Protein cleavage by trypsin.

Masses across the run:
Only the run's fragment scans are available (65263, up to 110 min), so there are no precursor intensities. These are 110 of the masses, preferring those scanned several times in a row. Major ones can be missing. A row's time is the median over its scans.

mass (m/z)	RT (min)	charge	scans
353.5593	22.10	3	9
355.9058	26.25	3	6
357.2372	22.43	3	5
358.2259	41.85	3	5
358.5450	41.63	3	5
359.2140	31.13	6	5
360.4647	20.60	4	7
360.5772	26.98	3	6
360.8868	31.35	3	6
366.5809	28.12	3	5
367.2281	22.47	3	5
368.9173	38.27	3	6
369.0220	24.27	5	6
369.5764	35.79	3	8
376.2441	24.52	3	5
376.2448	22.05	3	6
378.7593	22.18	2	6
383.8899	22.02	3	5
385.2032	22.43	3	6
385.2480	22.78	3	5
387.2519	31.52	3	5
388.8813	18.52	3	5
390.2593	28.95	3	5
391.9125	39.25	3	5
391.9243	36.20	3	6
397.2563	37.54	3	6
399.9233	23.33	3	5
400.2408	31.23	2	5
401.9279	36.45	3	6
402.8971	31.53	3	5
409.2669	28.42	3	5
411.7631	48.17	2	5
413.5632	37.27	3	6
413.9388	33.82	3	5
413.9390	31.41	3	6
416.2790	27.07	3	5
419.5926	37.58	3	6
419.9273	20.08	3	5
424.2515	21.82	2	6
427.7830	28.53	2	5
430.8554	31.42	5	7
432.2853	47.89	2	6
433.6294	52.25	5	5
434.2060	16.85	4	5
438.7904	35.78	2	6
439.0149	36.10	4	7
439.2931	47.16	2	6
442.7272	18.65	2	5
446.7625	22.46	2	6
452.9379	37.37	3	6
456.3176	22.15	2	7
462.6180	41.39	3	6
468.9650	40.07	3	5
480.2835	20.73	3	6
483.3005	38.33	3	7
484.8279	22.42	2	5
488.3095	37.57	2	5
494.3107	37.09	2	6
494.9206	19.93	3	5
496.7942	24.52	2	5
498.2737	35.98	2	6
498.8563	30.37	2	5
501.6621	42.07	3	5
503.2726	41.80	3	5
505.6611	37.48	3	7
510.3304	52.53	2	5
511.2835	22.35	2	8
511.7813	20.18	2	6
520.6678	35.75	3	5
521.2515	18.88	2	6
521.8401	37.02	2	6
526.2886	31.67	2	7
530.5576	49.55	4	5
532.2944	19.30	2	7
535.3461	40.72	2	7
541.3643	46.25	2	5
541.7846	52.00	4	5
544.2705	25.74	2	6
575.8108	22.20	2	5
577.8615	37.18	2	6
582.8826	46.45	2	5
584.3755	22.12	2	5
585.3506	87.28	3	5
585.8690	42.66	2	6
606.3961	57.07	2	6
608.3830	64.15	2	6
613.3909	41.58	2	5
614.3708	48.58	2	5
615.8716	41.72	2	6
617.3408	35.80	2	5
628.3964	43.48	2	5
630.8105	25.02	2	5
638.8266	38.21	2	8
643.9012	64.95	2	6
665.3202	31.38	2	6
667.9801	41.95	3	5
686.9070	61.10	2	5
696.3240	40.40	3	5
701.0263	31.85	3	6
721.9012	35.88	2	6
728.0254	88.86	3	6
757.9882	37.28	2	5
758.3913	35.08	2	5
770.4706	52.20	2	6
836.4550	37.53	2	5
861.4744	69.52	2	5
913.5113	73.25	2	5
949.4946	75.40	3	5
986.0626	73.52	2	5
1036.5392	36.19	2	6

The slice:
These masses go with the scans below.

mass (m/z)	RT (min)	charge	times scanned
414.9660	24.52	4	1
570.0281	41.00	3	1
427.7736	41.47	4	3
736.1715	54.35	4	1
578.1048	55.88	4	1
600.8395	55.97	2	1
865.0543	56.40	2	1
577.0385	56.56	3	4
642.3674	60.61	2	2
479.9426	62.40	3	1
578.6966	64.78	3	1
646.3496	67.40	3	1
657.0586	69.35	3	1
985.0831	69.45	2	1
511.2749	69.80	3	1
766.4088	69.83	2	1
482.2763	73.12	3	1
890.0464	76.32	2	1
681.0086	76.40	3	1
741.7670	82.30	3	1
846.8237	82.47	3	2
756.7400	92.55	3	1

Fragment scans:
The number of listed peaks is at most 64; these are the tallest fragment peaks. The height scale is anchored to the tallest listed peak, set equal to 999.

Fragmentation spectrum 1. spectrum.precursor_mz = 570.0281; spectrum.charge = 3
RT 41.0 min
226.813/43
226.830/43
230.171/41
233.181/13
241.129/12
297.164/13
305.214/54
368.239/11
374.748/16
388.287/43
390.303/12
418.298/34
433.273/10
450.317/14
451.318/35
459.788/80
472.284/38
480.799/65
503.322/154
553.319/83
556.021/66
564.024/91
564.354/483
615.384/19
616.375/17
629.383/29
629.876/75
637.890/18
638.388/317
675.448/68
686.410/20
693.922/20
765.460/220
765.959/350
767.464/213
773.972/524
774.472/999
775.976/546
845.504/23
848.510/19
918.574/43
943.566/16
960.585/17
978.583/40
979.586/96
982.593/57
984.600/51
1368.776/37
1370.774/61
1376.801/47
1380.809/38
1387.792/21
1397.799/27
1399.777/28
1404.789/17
Peptide: (tmtpro)-IRETRPLSK(tmtpro)
Probability: 90%
Next best: none found
Interpreted peaks:
305.21	whole tag
374.75	y4++
390.30	a1
418.30	b1
451.32	y1
472.28	b5-NH3++
480.80	b5++
503.32	y6++
564.02	prec-H2O+++
564.35	prec-NH3+++
629.38	b8++
675.45	a3
686.41	b3-NH3
943.57	b5-NH3
960.59	b5

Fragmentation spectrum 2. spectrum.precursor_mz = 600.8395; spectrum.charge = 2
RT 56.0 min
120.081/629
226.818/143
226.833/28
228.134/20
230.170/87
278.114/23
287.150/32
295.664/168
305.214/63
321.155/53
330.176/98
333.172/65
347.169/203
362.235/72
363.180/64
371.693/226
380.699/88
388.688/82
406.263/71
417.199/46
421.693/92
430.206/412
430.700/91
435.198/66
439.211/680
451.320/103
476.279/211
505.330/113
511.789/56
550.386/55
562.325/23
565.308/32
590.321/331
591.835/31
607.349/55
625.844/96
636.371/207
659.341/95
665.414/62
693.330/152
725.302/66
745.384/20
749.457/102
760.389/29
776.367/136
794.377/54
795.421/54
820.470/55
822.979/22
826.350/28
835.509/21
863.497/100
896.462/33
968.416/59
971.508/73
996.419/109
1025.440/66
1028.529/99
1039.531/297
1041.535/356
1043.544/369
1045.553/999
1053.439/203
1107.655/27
Peptide: (tmtpro)-TVMLNYR
Probability: 90%
Next best: none found
Interpreted peaks:
305.21	whole tag
321.16	y2-NH3
406.26	b1
435.20	y3-NH3
505.33	b2
565.31	y4
591.84	prec-H2O++
636.37	b3
749.46	b4
795.42	y6
835.51	a5
863.50	b5

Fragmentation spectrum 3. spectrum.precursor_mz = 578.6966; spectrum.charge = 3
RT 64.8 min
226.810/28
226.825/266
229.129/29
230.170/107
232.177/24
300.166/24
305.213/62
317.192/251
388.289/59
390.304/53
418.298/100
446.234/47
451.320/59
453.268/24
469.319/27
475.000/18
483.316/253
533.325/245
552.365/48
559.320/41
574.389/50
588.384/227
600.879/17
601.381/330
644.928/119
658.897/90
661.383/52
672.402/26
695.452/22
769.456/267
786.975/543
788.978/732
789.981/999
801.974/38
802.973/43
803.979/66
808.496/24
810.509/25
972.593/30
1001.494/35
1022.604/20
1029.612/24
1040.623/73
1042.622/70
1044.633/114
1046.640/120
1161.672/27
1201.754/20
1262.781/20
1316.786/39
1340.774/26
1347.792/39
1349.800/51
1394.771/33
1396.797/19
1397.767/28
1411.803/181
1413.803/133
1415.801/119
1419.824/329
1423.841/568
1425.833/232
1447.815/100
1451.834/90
Peptide: (tmtpro)-LDK(tmtpro)PLLEAAR
Probability: 99%
Next best: none found
Interpreted peaks:
229.13	y2-NH3
300.17	y3-NH3
305.21	whole tag
317.19	y3
390.30	a1
418.30	b1
446.23	y4
453.27	internal PLLE
483.32	b3++
533.33	b2
559.32	y5
588.38	b5++
601.38	y8++
644.93	b6++
658.90	y9++
672.40	y6
769.46	y7
1201.75	y8
1316.79	y9

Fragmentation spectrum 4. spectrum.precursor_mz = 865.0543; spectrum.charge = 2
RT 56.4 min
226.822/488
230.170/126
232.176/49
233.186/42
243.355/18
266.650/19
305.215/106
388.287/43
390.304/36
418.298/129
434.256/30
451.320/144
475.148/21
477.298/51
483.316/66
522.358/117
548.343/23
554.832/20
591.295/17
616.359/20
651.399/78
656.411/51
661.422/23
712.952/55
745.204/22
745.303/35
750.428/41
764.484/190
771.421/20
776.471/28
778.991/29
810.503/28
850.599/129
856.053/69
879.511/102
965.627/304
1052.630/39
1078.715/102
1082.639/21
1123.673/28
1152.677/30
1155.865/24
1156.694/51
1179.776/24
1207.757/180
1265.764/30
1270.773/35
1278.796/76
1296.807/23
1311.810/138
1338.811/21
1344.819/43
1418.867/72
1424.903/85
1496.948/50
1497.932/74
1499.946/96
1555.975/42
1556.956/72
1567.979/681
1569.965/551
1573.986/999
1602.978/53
Peptide: (tmtpro)-IK(tmtpro)DIEAK(tmtpro)
Probability: 65%
Next best: (tmtpro)-LK(tmtpro)DLEAK(tmtpro) [35%]
Leucine and isoleucine cannot be told apart here.
Interpreted peaks under the best match:
305.22	whole tag
390.30	a1
418.30	b1
451.32	y1
522.36	y2
651.40	y3
656.41	y6++
661.42	internal K(tmtpro)DI
764.48	y4
850.60	b2
856.05	prec-H2O++
879.51	y5
965.63	b3
1078.72	b4
1207.76	b5
1278.80	b6
1311.81	y6

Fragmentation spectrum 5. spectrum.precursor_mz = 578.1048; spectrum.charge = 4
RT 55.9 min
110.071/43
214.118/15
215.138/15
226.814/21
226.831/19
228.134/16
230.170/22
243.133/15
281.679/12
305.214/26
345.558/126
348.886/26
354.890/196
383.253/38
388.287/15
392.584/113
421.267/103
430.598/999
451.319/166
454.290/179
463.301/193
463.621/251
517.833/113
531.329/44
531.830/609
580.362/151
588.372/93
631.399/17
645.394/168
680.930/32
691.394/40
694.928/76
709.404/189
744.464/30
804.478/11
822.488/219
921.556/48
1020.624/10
Peptide: (tmtpro)-K(tmtpro)TSHINVVLEEK(tmtpro)
Probability: 99%
Next best: none found
Interpreted peaks:
110.07	imm. H
214.12	internal NV
215.14	internal LE-CO
228.13	internal IN
243.13	internal LE
281.68	y2-H2O++
305.21	whole tag
354.89	b4+++
392.58	b5+++
430.60	b6+++
451.32	y1
463.30	b3++
463.62	b7+++
531.83	b4++
580.36	y2
588.37	b5++
645.39	b6++
691.39	y3-H2O
694.93	b7++
709.40	y3
744.46	b8++
804.48	y4-H2O
822.49	y4
921.56	y5
1020.62	y6

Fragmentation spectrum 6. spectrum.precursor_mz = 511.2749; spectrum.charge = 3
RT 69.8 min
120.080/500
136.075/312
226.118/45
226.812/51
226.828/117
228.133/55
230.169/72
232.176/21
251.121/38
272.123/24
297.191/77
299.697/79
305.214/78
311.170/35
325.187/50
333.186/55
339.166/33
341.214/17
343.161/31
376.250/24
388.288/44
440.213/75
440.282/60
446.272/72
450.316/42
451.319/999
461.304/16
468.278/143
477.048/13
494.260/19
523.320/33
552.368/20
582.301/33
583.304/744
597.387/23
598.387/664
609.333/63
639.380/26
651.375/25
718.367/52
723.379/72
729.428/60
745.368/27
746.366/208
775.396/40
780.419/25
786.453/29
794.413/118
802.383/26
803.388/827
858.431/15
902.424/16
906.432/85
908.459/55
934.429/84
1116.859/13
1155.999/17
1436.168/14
Peptide: (tmtpro)-YDYGMFK(tmtpro)
Probability: 99%
Next best: none found
Interpreted peaks:
120.08	imm. F
136.08	imm. Y
299.70	y2++
305.21	whole tag
440.28	a1
451.32	y1
468.28	b1
583.30	b2
598.39	y2
718.37	a3
729.43	y3
746.37	b3
775.40	a4
786.45	y4
803.39	b4
906.43	a5
934.43	b5

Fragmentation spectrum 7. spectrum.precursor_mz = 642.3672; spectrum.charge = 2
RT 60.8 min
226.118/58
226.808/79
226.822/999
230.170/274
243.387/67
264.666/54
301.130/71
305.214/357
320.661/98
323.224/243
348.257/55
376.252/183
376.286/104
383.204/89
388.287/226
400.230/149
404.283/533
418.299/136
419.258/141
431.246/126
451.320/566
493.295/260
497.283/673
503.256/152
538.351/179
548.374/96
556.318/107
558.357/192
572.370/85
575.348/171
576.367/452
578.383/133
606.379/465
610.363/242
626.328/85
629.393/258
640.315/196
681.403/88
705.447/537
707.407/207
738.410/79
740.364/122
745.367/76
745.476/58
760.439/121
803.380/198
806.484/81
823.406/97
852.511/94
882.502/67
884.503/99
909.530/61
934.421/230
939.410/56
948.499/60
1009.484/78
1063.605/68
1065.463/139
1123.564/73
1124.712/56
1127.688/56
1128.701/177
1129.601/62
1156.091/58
Peptide: no peptide assigned
Seems to contain ions of: (tmtpro)-TSLVFGQM(ox)NEPPGAR [z=3] - y4 400.23, b2 493.30, y5 497.28, b3 606.38, y6 626.33, b4 705.45, y7 740.36, b5 852.51, b6 909.53

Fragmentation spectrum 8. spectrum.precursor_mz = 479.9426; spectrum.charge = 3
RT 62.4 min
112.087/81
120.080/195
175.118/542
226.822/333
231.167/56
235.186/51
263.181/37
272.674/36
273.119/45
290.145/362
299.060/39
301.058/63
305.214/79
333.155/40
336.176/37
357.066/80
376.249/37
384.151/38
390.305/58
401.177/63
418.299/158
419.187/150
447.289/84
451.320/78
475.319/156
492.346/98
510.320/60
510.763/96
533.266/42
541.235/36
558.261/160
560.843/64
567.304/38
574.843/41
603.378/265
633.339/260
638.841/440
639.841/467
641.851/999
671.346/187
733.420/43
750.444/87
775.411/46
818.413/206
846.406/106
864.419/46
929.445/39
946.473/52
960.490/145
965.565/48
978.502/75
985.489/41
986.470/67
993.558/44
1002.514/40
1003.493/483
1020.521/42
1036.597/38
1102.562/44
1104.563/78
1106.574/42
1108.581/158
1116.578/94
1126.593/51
Peptide: (tmtpro)-IGQFLREDR
Probability: 99%
Next best: none found
Interpreted peaks:
112.09	imm. R-NH3
120.08	imm. F
175.12	y1
273.12	y2-NH3
290.15	y2
305.21	whole tag
333.16	internal GQF
336.18	y5-NH3++
390.31	a1
401.18	y3-H2O
418.30	b1
419.19	y3
475.32	b2
510.32	b6++
510.76	y8++
558.26	y4-NH3
574.84	b7++
603.38	b3
671.35	y5-NH3
733.42	b4-NH3
750.44	b4
818.41	y6-NH3
946.47	y7-NH3
1002.51	y8-H2O
1003.49	y8-NH3
1020.52	y8

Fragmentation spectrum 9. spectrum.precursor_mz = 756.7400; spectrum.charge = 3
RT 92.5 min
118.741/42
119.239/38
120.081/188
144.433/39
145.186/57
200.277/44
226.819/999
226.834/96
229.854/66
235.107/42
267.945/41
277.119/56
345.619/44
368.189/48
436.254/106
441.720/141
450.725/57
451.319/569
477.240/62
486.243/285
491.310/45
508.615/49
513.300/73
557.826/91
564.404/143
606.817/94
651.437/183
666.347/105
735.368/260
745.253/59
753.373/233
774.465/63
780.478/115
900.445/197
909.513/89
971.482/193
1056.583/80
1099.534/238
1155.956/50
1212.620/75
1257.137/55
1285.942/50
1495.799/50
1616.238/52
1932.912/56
Peptide: (tmtpro)-MTESFAQLFEESLK(tmtpro)
Probability: 99%
Next best: none found
Interpreted peaks:
120.08	imm. F
235.11	internal SF
277.12	internal FE
436.25	b1
451.32	y1
564.40	y2
651.44	y3
666.35	b3
735.37	b4-H2O
753.37	b4
780.48	y4
900.45	b5
909.51	y5
971.48	b6
1056.58	y6
1099.53	b7
1212.62	b8

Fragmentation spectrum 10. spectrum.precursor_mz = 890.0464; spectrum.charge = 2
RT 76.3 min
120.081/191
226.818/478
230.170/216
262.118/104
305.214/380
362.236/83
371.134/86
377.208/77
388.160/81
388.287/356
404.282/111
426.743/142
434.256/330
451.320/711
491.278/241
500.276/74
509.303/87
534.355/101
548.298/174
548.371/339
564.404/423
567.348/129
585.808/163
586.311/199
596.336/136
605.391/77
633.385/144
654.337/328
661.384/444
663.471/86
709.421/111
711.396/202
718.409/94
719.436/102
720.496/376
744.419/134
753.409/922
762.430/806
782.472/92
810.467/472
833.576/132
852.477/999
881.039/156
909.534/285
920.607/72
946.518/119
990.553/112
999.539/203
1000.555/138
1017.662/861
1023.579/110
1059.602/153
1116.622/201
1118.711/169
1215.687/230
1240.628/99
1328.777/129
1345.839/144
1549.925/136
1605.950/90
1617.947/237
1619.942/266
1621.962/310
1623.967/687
Peptide: (tmtpro)-EGGLTPSLGVLK(tmtpro)
Probability: 99%
Next best: none found
Interpreted peaks:
305.21	whole tag
434.26	b1
451.32	y1
491.28	b2
548.30	b3
564.40	y2
567.35	internal PSLGVL
633.39	a4
661.38	b4
663.47	y3
720.50	y4
744.42	b5-H2O
762.43	b5
833.58	y5
881.04	prec-H2O++
920.61	y6
946.52	b7
1017.66	y7
1059.60	b8
1116.62	b9
1118.71	y8
1215.69	b10
1328.78	b11
1345.84	y11

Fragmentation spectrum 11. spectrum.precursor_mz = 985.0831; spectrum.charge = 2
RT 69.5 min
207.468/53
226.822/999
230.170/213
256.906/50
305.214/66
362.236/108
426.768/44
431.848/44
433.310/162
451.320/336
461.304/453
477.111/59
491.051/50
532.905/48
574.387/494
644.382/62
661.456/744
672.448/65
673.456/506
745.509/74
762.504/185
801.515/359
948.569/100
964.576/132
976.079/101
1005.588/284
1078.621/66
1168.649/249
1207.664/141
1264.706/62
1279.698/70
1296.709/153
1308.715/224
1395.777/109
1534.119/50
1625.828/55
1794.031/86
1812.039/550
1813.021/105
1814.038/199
Peptide: (tmtpro)-GVIVQYGGQ(deam)TPLK(tmtpro)
Probability: 99%
Next best: none found
Interpreted peaks:
305.21	whole tag
362.24	b1
433.31	a2
451.32	y1
461.30	b2
574.39	b3
661.46	y3
673.46	b4
762.50	y4
801.52	b5
948.57	y6
964.58	b6
976.08	prec-H2O++
1005.59	y7
1078.62	b8
1168.65	y8
1207.66	b9
1296.71	y9
1308.72	b10
1395.78	y10

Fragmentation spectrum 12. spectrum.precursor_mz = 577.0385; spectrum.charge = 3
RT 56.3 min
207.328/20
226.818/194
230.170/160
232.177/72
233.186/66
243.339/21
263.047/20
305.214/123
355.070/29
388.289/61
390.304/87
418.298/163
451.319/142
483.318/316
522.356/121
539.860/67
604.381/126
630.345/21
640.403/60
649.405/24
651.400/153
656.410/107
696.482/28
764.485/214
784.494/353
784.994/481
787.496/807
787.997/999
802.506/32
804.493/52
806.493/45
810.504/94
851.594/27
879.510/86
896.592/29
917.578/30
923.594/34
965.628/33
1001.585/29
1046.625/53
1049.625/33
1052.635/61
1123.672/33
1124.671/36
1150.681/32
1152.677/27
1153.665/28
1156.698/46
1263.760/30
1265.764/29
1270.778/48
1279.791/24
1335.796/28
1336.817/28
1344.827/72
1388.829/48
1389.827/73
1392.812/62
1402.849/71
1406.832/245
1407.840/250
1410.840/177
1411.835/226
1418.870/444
Peptide: (tmtpro)-IK(tmtpro)DIEAK(tmtpro)
Probability: 65%
Next best: (tmtpro)-LK(tmtpro)DLEAK(tmtpro) [35%]
Leucine and isoleucine cannot be told apart here.
Interpreted peaks under the best match:
305.21	whole tag
390.30	a1
418.30	b1
451.32	y1
483.32	b3++
522.36	y2
539.86	b4++
604.38	b5++
651.40	y3
656.41	y6++
764.49	y4
879.51	y5
965.63	b3

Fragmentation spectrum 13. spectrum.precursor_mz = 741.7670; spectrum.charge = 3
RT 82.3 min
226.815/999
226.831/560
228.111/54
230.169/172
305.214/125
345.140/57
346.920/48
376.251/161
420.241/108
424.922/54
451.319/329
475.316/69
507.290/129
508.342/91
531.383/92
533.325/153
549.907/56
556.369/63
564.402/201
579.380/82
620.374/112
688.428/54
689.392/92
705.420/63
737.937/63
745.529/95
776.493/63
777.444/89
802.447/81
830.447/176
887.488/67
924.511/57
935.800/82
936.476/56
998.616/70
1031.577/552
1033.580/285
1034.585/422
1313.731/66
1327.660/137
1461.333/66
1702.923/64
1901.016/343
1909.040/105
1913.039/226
Peptide: (tmtpro)-AMLESFEK(tmtpro)DLK(tmtpro)
Probability: 99%
Next best: none found
Interpreted peaks:
305.21	whole tag
376.25	b1
451.32	y1
507.29	b2
556.37	y4++
564.40	y2
620.37	b3
737.94	y7++
830.45	b9++

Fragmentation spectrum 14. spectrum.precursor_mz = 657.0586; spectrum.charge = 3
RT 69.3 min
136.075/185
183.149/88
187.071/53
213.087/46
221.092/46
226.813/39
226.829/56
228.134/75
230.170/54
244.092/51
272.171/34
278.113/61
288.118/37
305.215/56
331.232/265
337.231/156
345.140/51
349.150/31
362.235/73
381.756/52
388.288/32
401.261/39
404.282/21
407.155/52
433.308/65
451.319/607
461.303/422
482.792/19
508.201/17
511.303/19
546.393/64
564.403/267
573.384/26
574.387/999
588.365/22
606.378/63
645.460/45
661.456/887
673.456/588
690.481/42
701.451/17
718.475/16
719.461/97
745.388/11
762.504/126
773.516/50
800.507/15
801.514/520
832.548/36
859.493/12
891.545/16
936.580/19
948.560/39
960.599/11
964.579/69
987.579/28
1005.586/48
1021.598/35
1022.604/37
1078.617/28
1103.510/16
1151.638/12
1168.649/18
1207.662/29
Same neutral mass as scan 11, at another charge and at about the same time. Shared peaks include scan 11's b8, b9, y1, y3, y4, y6, y7 and y8.
Peptide: (tmtpro)-GVIVQYGGQ(deam)TPLK(tmtpro)
Probability: 99%
Next best: none found
Interpreted peaks:
136.08	imm. Y
187.07	internal GQ(deam)
221.09	internal YG
228.13	internal VQ
244.09	internal GGQ(deam)
278.11	internal YGG
288.12	internal GQ(deam)T
305.22	whole tag
331.23	y3++
345.14	internal GGQ(deam)T
349.15	internal QYG
362.24	b1
381.76	y4++
407.16	internal YGGQ(deam)
433.31	a2
451.32	y1
461.30	b2
546.39	a3
564.40	y2
574.39	b3
645.46	a4
661.46	y3
673.46	b4
762.50	y4
773.52	a5
801.51	b5
891.55	y5
936.58	a6
948.56	y6
964.58	b6
987.58	y7-H2O
1005.59	y7
1021.60	b7
1022.60	b7 13C
1078.62	b8
1168.65	y8
1207.66	b9

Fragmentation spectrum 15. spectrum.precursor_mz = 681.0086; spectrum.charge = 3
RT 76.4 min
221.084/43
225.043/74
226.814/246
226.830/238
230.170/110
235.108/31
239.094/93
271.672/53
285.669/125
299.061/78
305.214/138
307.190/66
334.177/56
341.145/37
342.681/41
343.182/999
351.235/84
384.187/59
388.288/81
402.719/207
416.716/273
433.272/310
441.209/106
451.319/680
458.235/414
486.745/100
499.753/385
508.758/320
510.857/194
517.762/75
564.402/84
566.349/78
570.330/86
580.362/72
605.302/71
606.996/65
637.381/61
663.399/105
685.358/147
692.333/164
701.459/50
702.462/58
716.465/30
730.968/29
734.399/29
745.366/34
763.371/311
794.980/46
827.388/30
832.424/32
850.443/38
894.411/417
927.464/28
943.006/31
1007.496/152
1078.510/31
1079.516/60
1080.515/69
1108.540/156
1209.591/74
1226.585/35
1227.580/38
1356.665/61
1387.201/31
Peptide: (tmtpro)-QHDFTTLMASFGPER
Probability: 99%
Next best: none found
Interpreted peaks:
235.11	internal SF
285.67	b2++
305.21	whole tag
334.18	b3-H2O++
343.18	b3++
384.19	y3-NH3
416.72	b4++
433.27	b1
441.21	y4-NH3
458.24	y4
508.76	b6-H2O++
517.76	b6++
570.33	b2
605.30	y5
685.36	b3
692.33	y6
745.37	y7-H2O
763.37	y7
832.42	b4
894.41	y8
1007.50	y9
1108.54	y10
1209.59	y11
1356.67	y12

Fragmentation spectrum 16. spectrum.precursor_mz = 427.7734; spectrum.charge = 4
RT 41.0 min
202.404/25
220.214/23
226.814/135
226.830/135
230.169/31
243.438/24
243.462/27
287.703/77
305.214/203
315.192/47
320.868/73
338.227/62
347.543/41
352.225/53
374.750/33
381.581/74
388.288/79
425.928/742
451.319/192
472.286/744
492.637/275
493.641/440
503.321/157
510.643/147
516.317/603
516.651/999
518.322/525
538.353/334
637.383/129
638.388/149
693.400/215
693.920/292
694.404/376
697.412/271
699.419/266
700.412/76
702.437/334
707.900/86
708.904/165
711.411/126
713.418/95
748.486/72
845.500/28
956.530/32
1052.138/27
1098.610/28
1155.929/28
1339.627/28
Same neutral mass as scan 1, at another charge and at about the same time. Shared peaks include that scan's y1, y4++ and y6++.
Peptide: (tmtpro)-IRETRPLSK(tmtpro)
Probability: 99%
Next best: none found
Interpreted peaks:
287.70	b2++
305.21	whole tag
320.87	b5+++
352.23	b3++
374.75	y4++
451.32	y1
472.29	b5-NH3++
503.32	y6++
538.35	y2
637.38	y8-NH3++
748.49	y4

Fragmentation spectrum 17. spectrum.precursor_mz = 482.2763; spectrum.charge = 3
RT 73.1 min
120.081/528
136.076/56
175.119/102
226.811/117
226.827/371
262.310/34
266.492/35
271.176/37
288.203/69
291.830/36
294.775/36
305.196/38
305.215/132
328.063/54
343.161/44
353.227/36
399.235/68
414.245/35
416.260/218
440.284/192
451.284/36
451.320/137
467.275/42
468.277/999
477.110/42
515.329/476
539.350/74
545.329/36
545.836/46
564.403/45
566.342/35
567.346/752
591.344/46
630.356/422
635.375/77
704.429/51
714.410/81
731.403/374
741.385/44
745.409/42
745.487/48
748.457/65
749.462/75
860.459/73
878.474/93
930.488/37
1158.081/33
Peptide: (tmtpro)-YVFTDVQLR
Probability: 99%
Next best: none found
Interpreted peaks:
120.08	imm. F
136.08	imm. Y
175.12	y1
271.18	y2-NH3
288.20	y2
305.22	whole tag
343.16	internal DVQ
399.24	y3-NH3
416.26	y3
440.28	a1
468.28	b1
515.33	y4
539.35	a2
567.35	b2
630.36	y5
714.41	b3
731.40	y6
860.46	y7-H2O
878.47	y7
930.49	b5

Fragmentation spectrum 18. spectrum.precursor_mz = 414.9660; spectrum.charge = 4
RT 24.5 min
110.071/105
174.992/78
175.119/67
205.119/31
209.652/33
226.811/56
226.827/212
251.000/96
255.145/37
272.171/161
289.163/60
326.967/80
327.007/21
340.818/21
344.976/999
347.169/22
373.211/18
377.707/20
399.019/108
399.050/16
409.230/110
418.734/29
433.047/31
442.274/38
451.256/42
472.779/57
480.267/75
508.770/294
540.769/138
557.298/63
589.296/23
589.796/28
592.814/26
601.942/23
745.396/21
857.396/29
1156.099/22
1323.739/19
Peptide: (tmtpro)-RM(ox)VEEDPAHPR
Probability: 99%
Next best: none found
Interpreted peaks:
110.07	imm. H
175.12	y1
205.12	y3++
255.15	y2-NH3
272.17	y2
289.16	y5++
409.23	y3
418.73	b4++
480.27	y4
540.77	b6++
589.30	b7++
589.80	b7++ 13C

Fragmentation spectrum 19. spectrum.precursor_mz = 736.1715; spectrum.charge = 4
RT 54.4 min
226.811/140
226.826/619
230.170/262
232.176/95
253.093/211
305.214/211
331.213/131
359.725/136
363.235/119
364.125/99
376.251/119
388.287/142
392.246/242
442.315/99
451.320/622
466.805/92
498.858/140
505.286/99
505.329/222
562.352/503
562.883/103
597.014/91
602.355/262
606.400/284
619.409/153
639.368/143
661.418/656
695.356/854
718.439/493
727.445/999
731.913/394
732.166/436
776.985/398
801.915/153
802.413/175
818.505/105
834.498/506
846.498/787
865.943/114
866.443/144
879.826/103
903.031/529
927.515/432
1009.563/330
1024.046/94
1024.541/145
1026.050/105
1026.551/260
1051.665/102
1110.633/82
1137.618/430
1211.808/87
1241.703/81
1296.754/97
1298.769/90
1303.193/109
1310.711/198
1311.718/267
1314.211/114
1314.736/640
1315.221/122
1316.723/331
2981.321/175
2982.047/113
Peptide: (tmtpro)-SIGVGQYQHDVNQSQLK(tmtpro)K(tmtpro)
Probability: 99%
Next best: none found
Interpreted peaks:
253.09	internal HD
305.21	whole tag
392.25	b1
442.32	y2++
451.32	y1
498.86	y3++
505.33	b2
562.35	b3
562.88	y4++
602.36	y10+++
606.40	y5++
661.42	b4
695.36	b10++
718.44	b5
727.45	y7++
731.91	prec-NH3++++
732.17	prec-NH3++++ 13C
776.99	y8++
801.92	b12++
802.41	b12++ 13C
818.51	a6
834.50	y9++
846.50	b6
865.94	b13++
866.44	b13++ 13C
903.03	y10++
1009.56	b7
1137.62	b8
1211.81	y5

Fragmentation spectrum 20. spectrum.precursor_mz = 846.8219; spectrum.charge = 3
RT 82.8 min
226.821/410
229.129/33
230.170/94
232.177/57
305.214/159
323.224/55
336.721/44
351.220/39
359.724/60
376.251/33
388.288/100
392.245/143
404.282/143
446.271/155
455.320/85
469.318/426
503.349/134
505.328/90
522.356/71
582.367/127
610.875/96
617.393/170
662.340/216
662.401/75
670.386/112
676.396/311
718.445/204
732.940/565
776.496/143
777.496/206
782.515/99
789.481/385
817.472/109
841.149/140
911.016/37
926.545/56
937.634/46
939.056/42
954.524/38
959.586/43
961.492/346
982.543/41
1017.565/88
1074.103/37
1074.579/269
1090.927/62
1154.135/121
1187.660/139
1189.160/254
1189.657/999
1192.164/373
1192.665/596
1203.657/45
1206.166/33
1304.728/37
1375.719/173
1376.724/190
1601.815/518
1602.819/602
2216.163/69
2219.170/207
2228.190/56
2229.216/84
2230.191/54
Peptide: (tmtpro)-SLK(tmtpro)PEGMLILGESESLAR
Probability: 99%
Next best: none found
Interpreted peaks:
229.13	y2-NH3
305.21	whole tag
392.25	b1
446.27	y4
469.32	b3++
505.33	b2
582.37	b5++
610.88	b6++
662.34	y6
676.40	b7++
732.94	b8++
789.48	b9++
841.15	prec-NH3+++
937.63	b3
939.06	b12++
961.49	y9
1017.57	y16++
1074.10	y17++
1074.58	y10
1187.66	y11
1375.72	y13
1376.72	y13 13C
1601.82	y15
1602.82	y15 13C

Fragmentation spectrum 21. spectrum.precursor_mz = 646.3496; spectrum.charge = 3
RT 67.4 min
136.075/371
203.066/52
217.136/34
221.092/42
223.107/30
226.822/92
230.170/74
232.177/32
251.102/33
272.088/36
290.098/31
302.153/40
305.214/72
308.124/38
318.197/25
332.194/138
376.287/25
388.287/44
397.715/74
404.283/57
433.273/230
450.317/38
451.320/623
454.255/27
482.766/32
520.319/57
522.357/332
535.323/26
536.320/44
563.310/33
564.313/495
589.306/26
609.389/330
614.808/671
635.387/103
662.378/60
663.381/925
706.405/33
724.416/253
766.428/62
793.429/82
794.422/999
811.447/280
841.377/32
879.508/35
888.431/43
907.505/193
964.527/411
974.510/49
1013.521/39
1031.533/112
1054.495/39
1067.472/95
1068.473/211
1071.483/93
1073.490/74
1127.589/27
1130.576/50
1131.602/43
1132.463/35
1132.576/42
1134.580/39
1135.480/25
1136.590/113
Peptide: (tmtpro)-FE(-h2o)VMLGYSDSAK(tmtpro)
Probability: 85%
Next best: none found
Interpreted peaks:
136.08	imm. Y
203.07	internal SD
221.09	internal GY
223.11	internal YS-CO
251.10	internal YS
272.09	internal SDS-H2O
290.10	internal SDS
302.15	internal MLG
305.21	whole tag
308.12	internal GYS
397.72	y5-NH3++
451.32	y1
522.36	y2
535.32	a2
563.31	b2
609.39	y3
662.38	b3
706.41	y4-H2O
724.42	y4
793.43	b4
794.42	y5-NH3
811.45	y5
974.51	y6
1013.52	y7-H2O
1031.53	y7
1127.59	y8-NH3

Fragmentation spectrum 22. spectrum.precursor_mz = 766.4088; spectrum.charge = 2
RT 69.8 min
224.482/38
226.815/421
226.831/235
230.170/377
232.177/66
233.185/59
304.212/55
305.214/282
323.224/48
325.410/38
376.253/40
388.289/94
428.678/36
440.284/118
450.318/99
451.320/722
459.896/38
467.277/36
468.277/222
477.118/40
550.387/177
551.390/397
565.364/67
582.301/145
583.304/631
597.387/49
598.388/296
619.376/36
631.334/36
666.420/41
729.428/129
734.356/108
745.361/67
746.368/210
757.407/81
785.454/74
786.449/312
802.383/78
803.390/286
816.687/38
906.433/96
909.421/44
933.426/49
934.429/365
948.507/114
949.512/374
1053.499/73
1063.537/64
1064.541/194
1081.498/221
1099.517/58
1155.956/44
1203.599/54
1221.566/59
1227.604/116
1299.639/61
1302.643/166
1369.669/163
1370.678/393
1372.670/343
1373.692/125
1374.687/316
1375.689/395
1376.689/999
Same neutral mass as scan 6, at another charge and at about the same time. The peaks in common include scan 6's b2, b3, b4, b5, y1, y2, y3 and y4.
Peptide: (tmtpro)-YDYGMFK(tmtpro)
Probability: 99%
Next best: none found
Interpreted peaks:
305.21	whole tag
440.28	a1
451.32	y1
468.28	b1
583.30	b2
598.39	y2
729.43	y3
746.37	b3
757.41	prec-H2O++
786.45	y4
803.39	b4
906.43	a5
934.43	b5
949.51	y5
1053.50	a6
1064.54	y6
1081.50	b6

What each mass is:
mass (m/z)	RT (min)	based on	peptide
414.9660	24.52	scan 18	(tmtpro)-RM(ox)VEEDPAHPR
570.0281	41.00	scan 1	(tmtpro)-IRETRPLSK(tmtpro)
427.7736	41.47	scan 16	(tmtpro)-IRETRPLSK(tmtpro)
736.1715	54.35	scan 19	(tmtpro)-SIGVGQYQHDVNQSQLK(tmtpro)K(tmtpro)
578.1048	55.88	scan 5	(tmtpro)-K(tmtpro)TSHINVVLEEK(tmtpro)
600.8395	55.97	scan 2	(tmtpro)-TVMLNYR
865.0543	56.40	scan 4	(tmtpro)-IK(tmtpro)DIEAK(tmtpro) (I or L uncertain)
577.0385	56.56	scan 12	(tmtpro)-IK(tmtpro)DIEAK(tmtpro) (I or L uncertain)
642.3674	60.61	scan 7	unknown
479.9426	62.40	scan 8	(tmtpro)-IGQFLREDR
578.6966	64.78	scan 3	(tmtpro)-LDK(tmtpro)PLLEAAR
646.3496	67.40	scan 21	(tmtpro)-FE(-h2o)VMLGYSDSAK(tmtpro)
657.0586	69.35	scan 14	(tmtpro)-GVIVQYGGQ(deam)TPLK(tmtpro)
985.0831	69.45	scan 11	(tmtpro)-GVIVQYGGQ(deam)TPLK(tmtpro)
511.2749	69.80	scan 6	(tmtpro)-YDYGMFK(tmtpro)
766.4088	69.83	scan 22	(tmtpro)-YDYGMFK(tmtpro)
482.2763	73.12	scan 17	(tmtpro)-YVFTDVQLR
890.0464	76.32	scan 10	(tmtpro)-EGGLTPSLGVLK(tmtpro)
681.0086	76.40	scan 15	(tmtpro)-QHDFTTLMASFGPER
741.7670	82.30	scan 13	(tmtpro)-AMLESFEK(tmtpro)DLK(tmtpro)
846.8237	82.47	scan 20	(tmtpro)-SLK(tmtpro)PEGMLILGESESLAR
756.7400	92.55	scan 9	(tmtpro)-MTESFAQLFEESLK(tmtpro)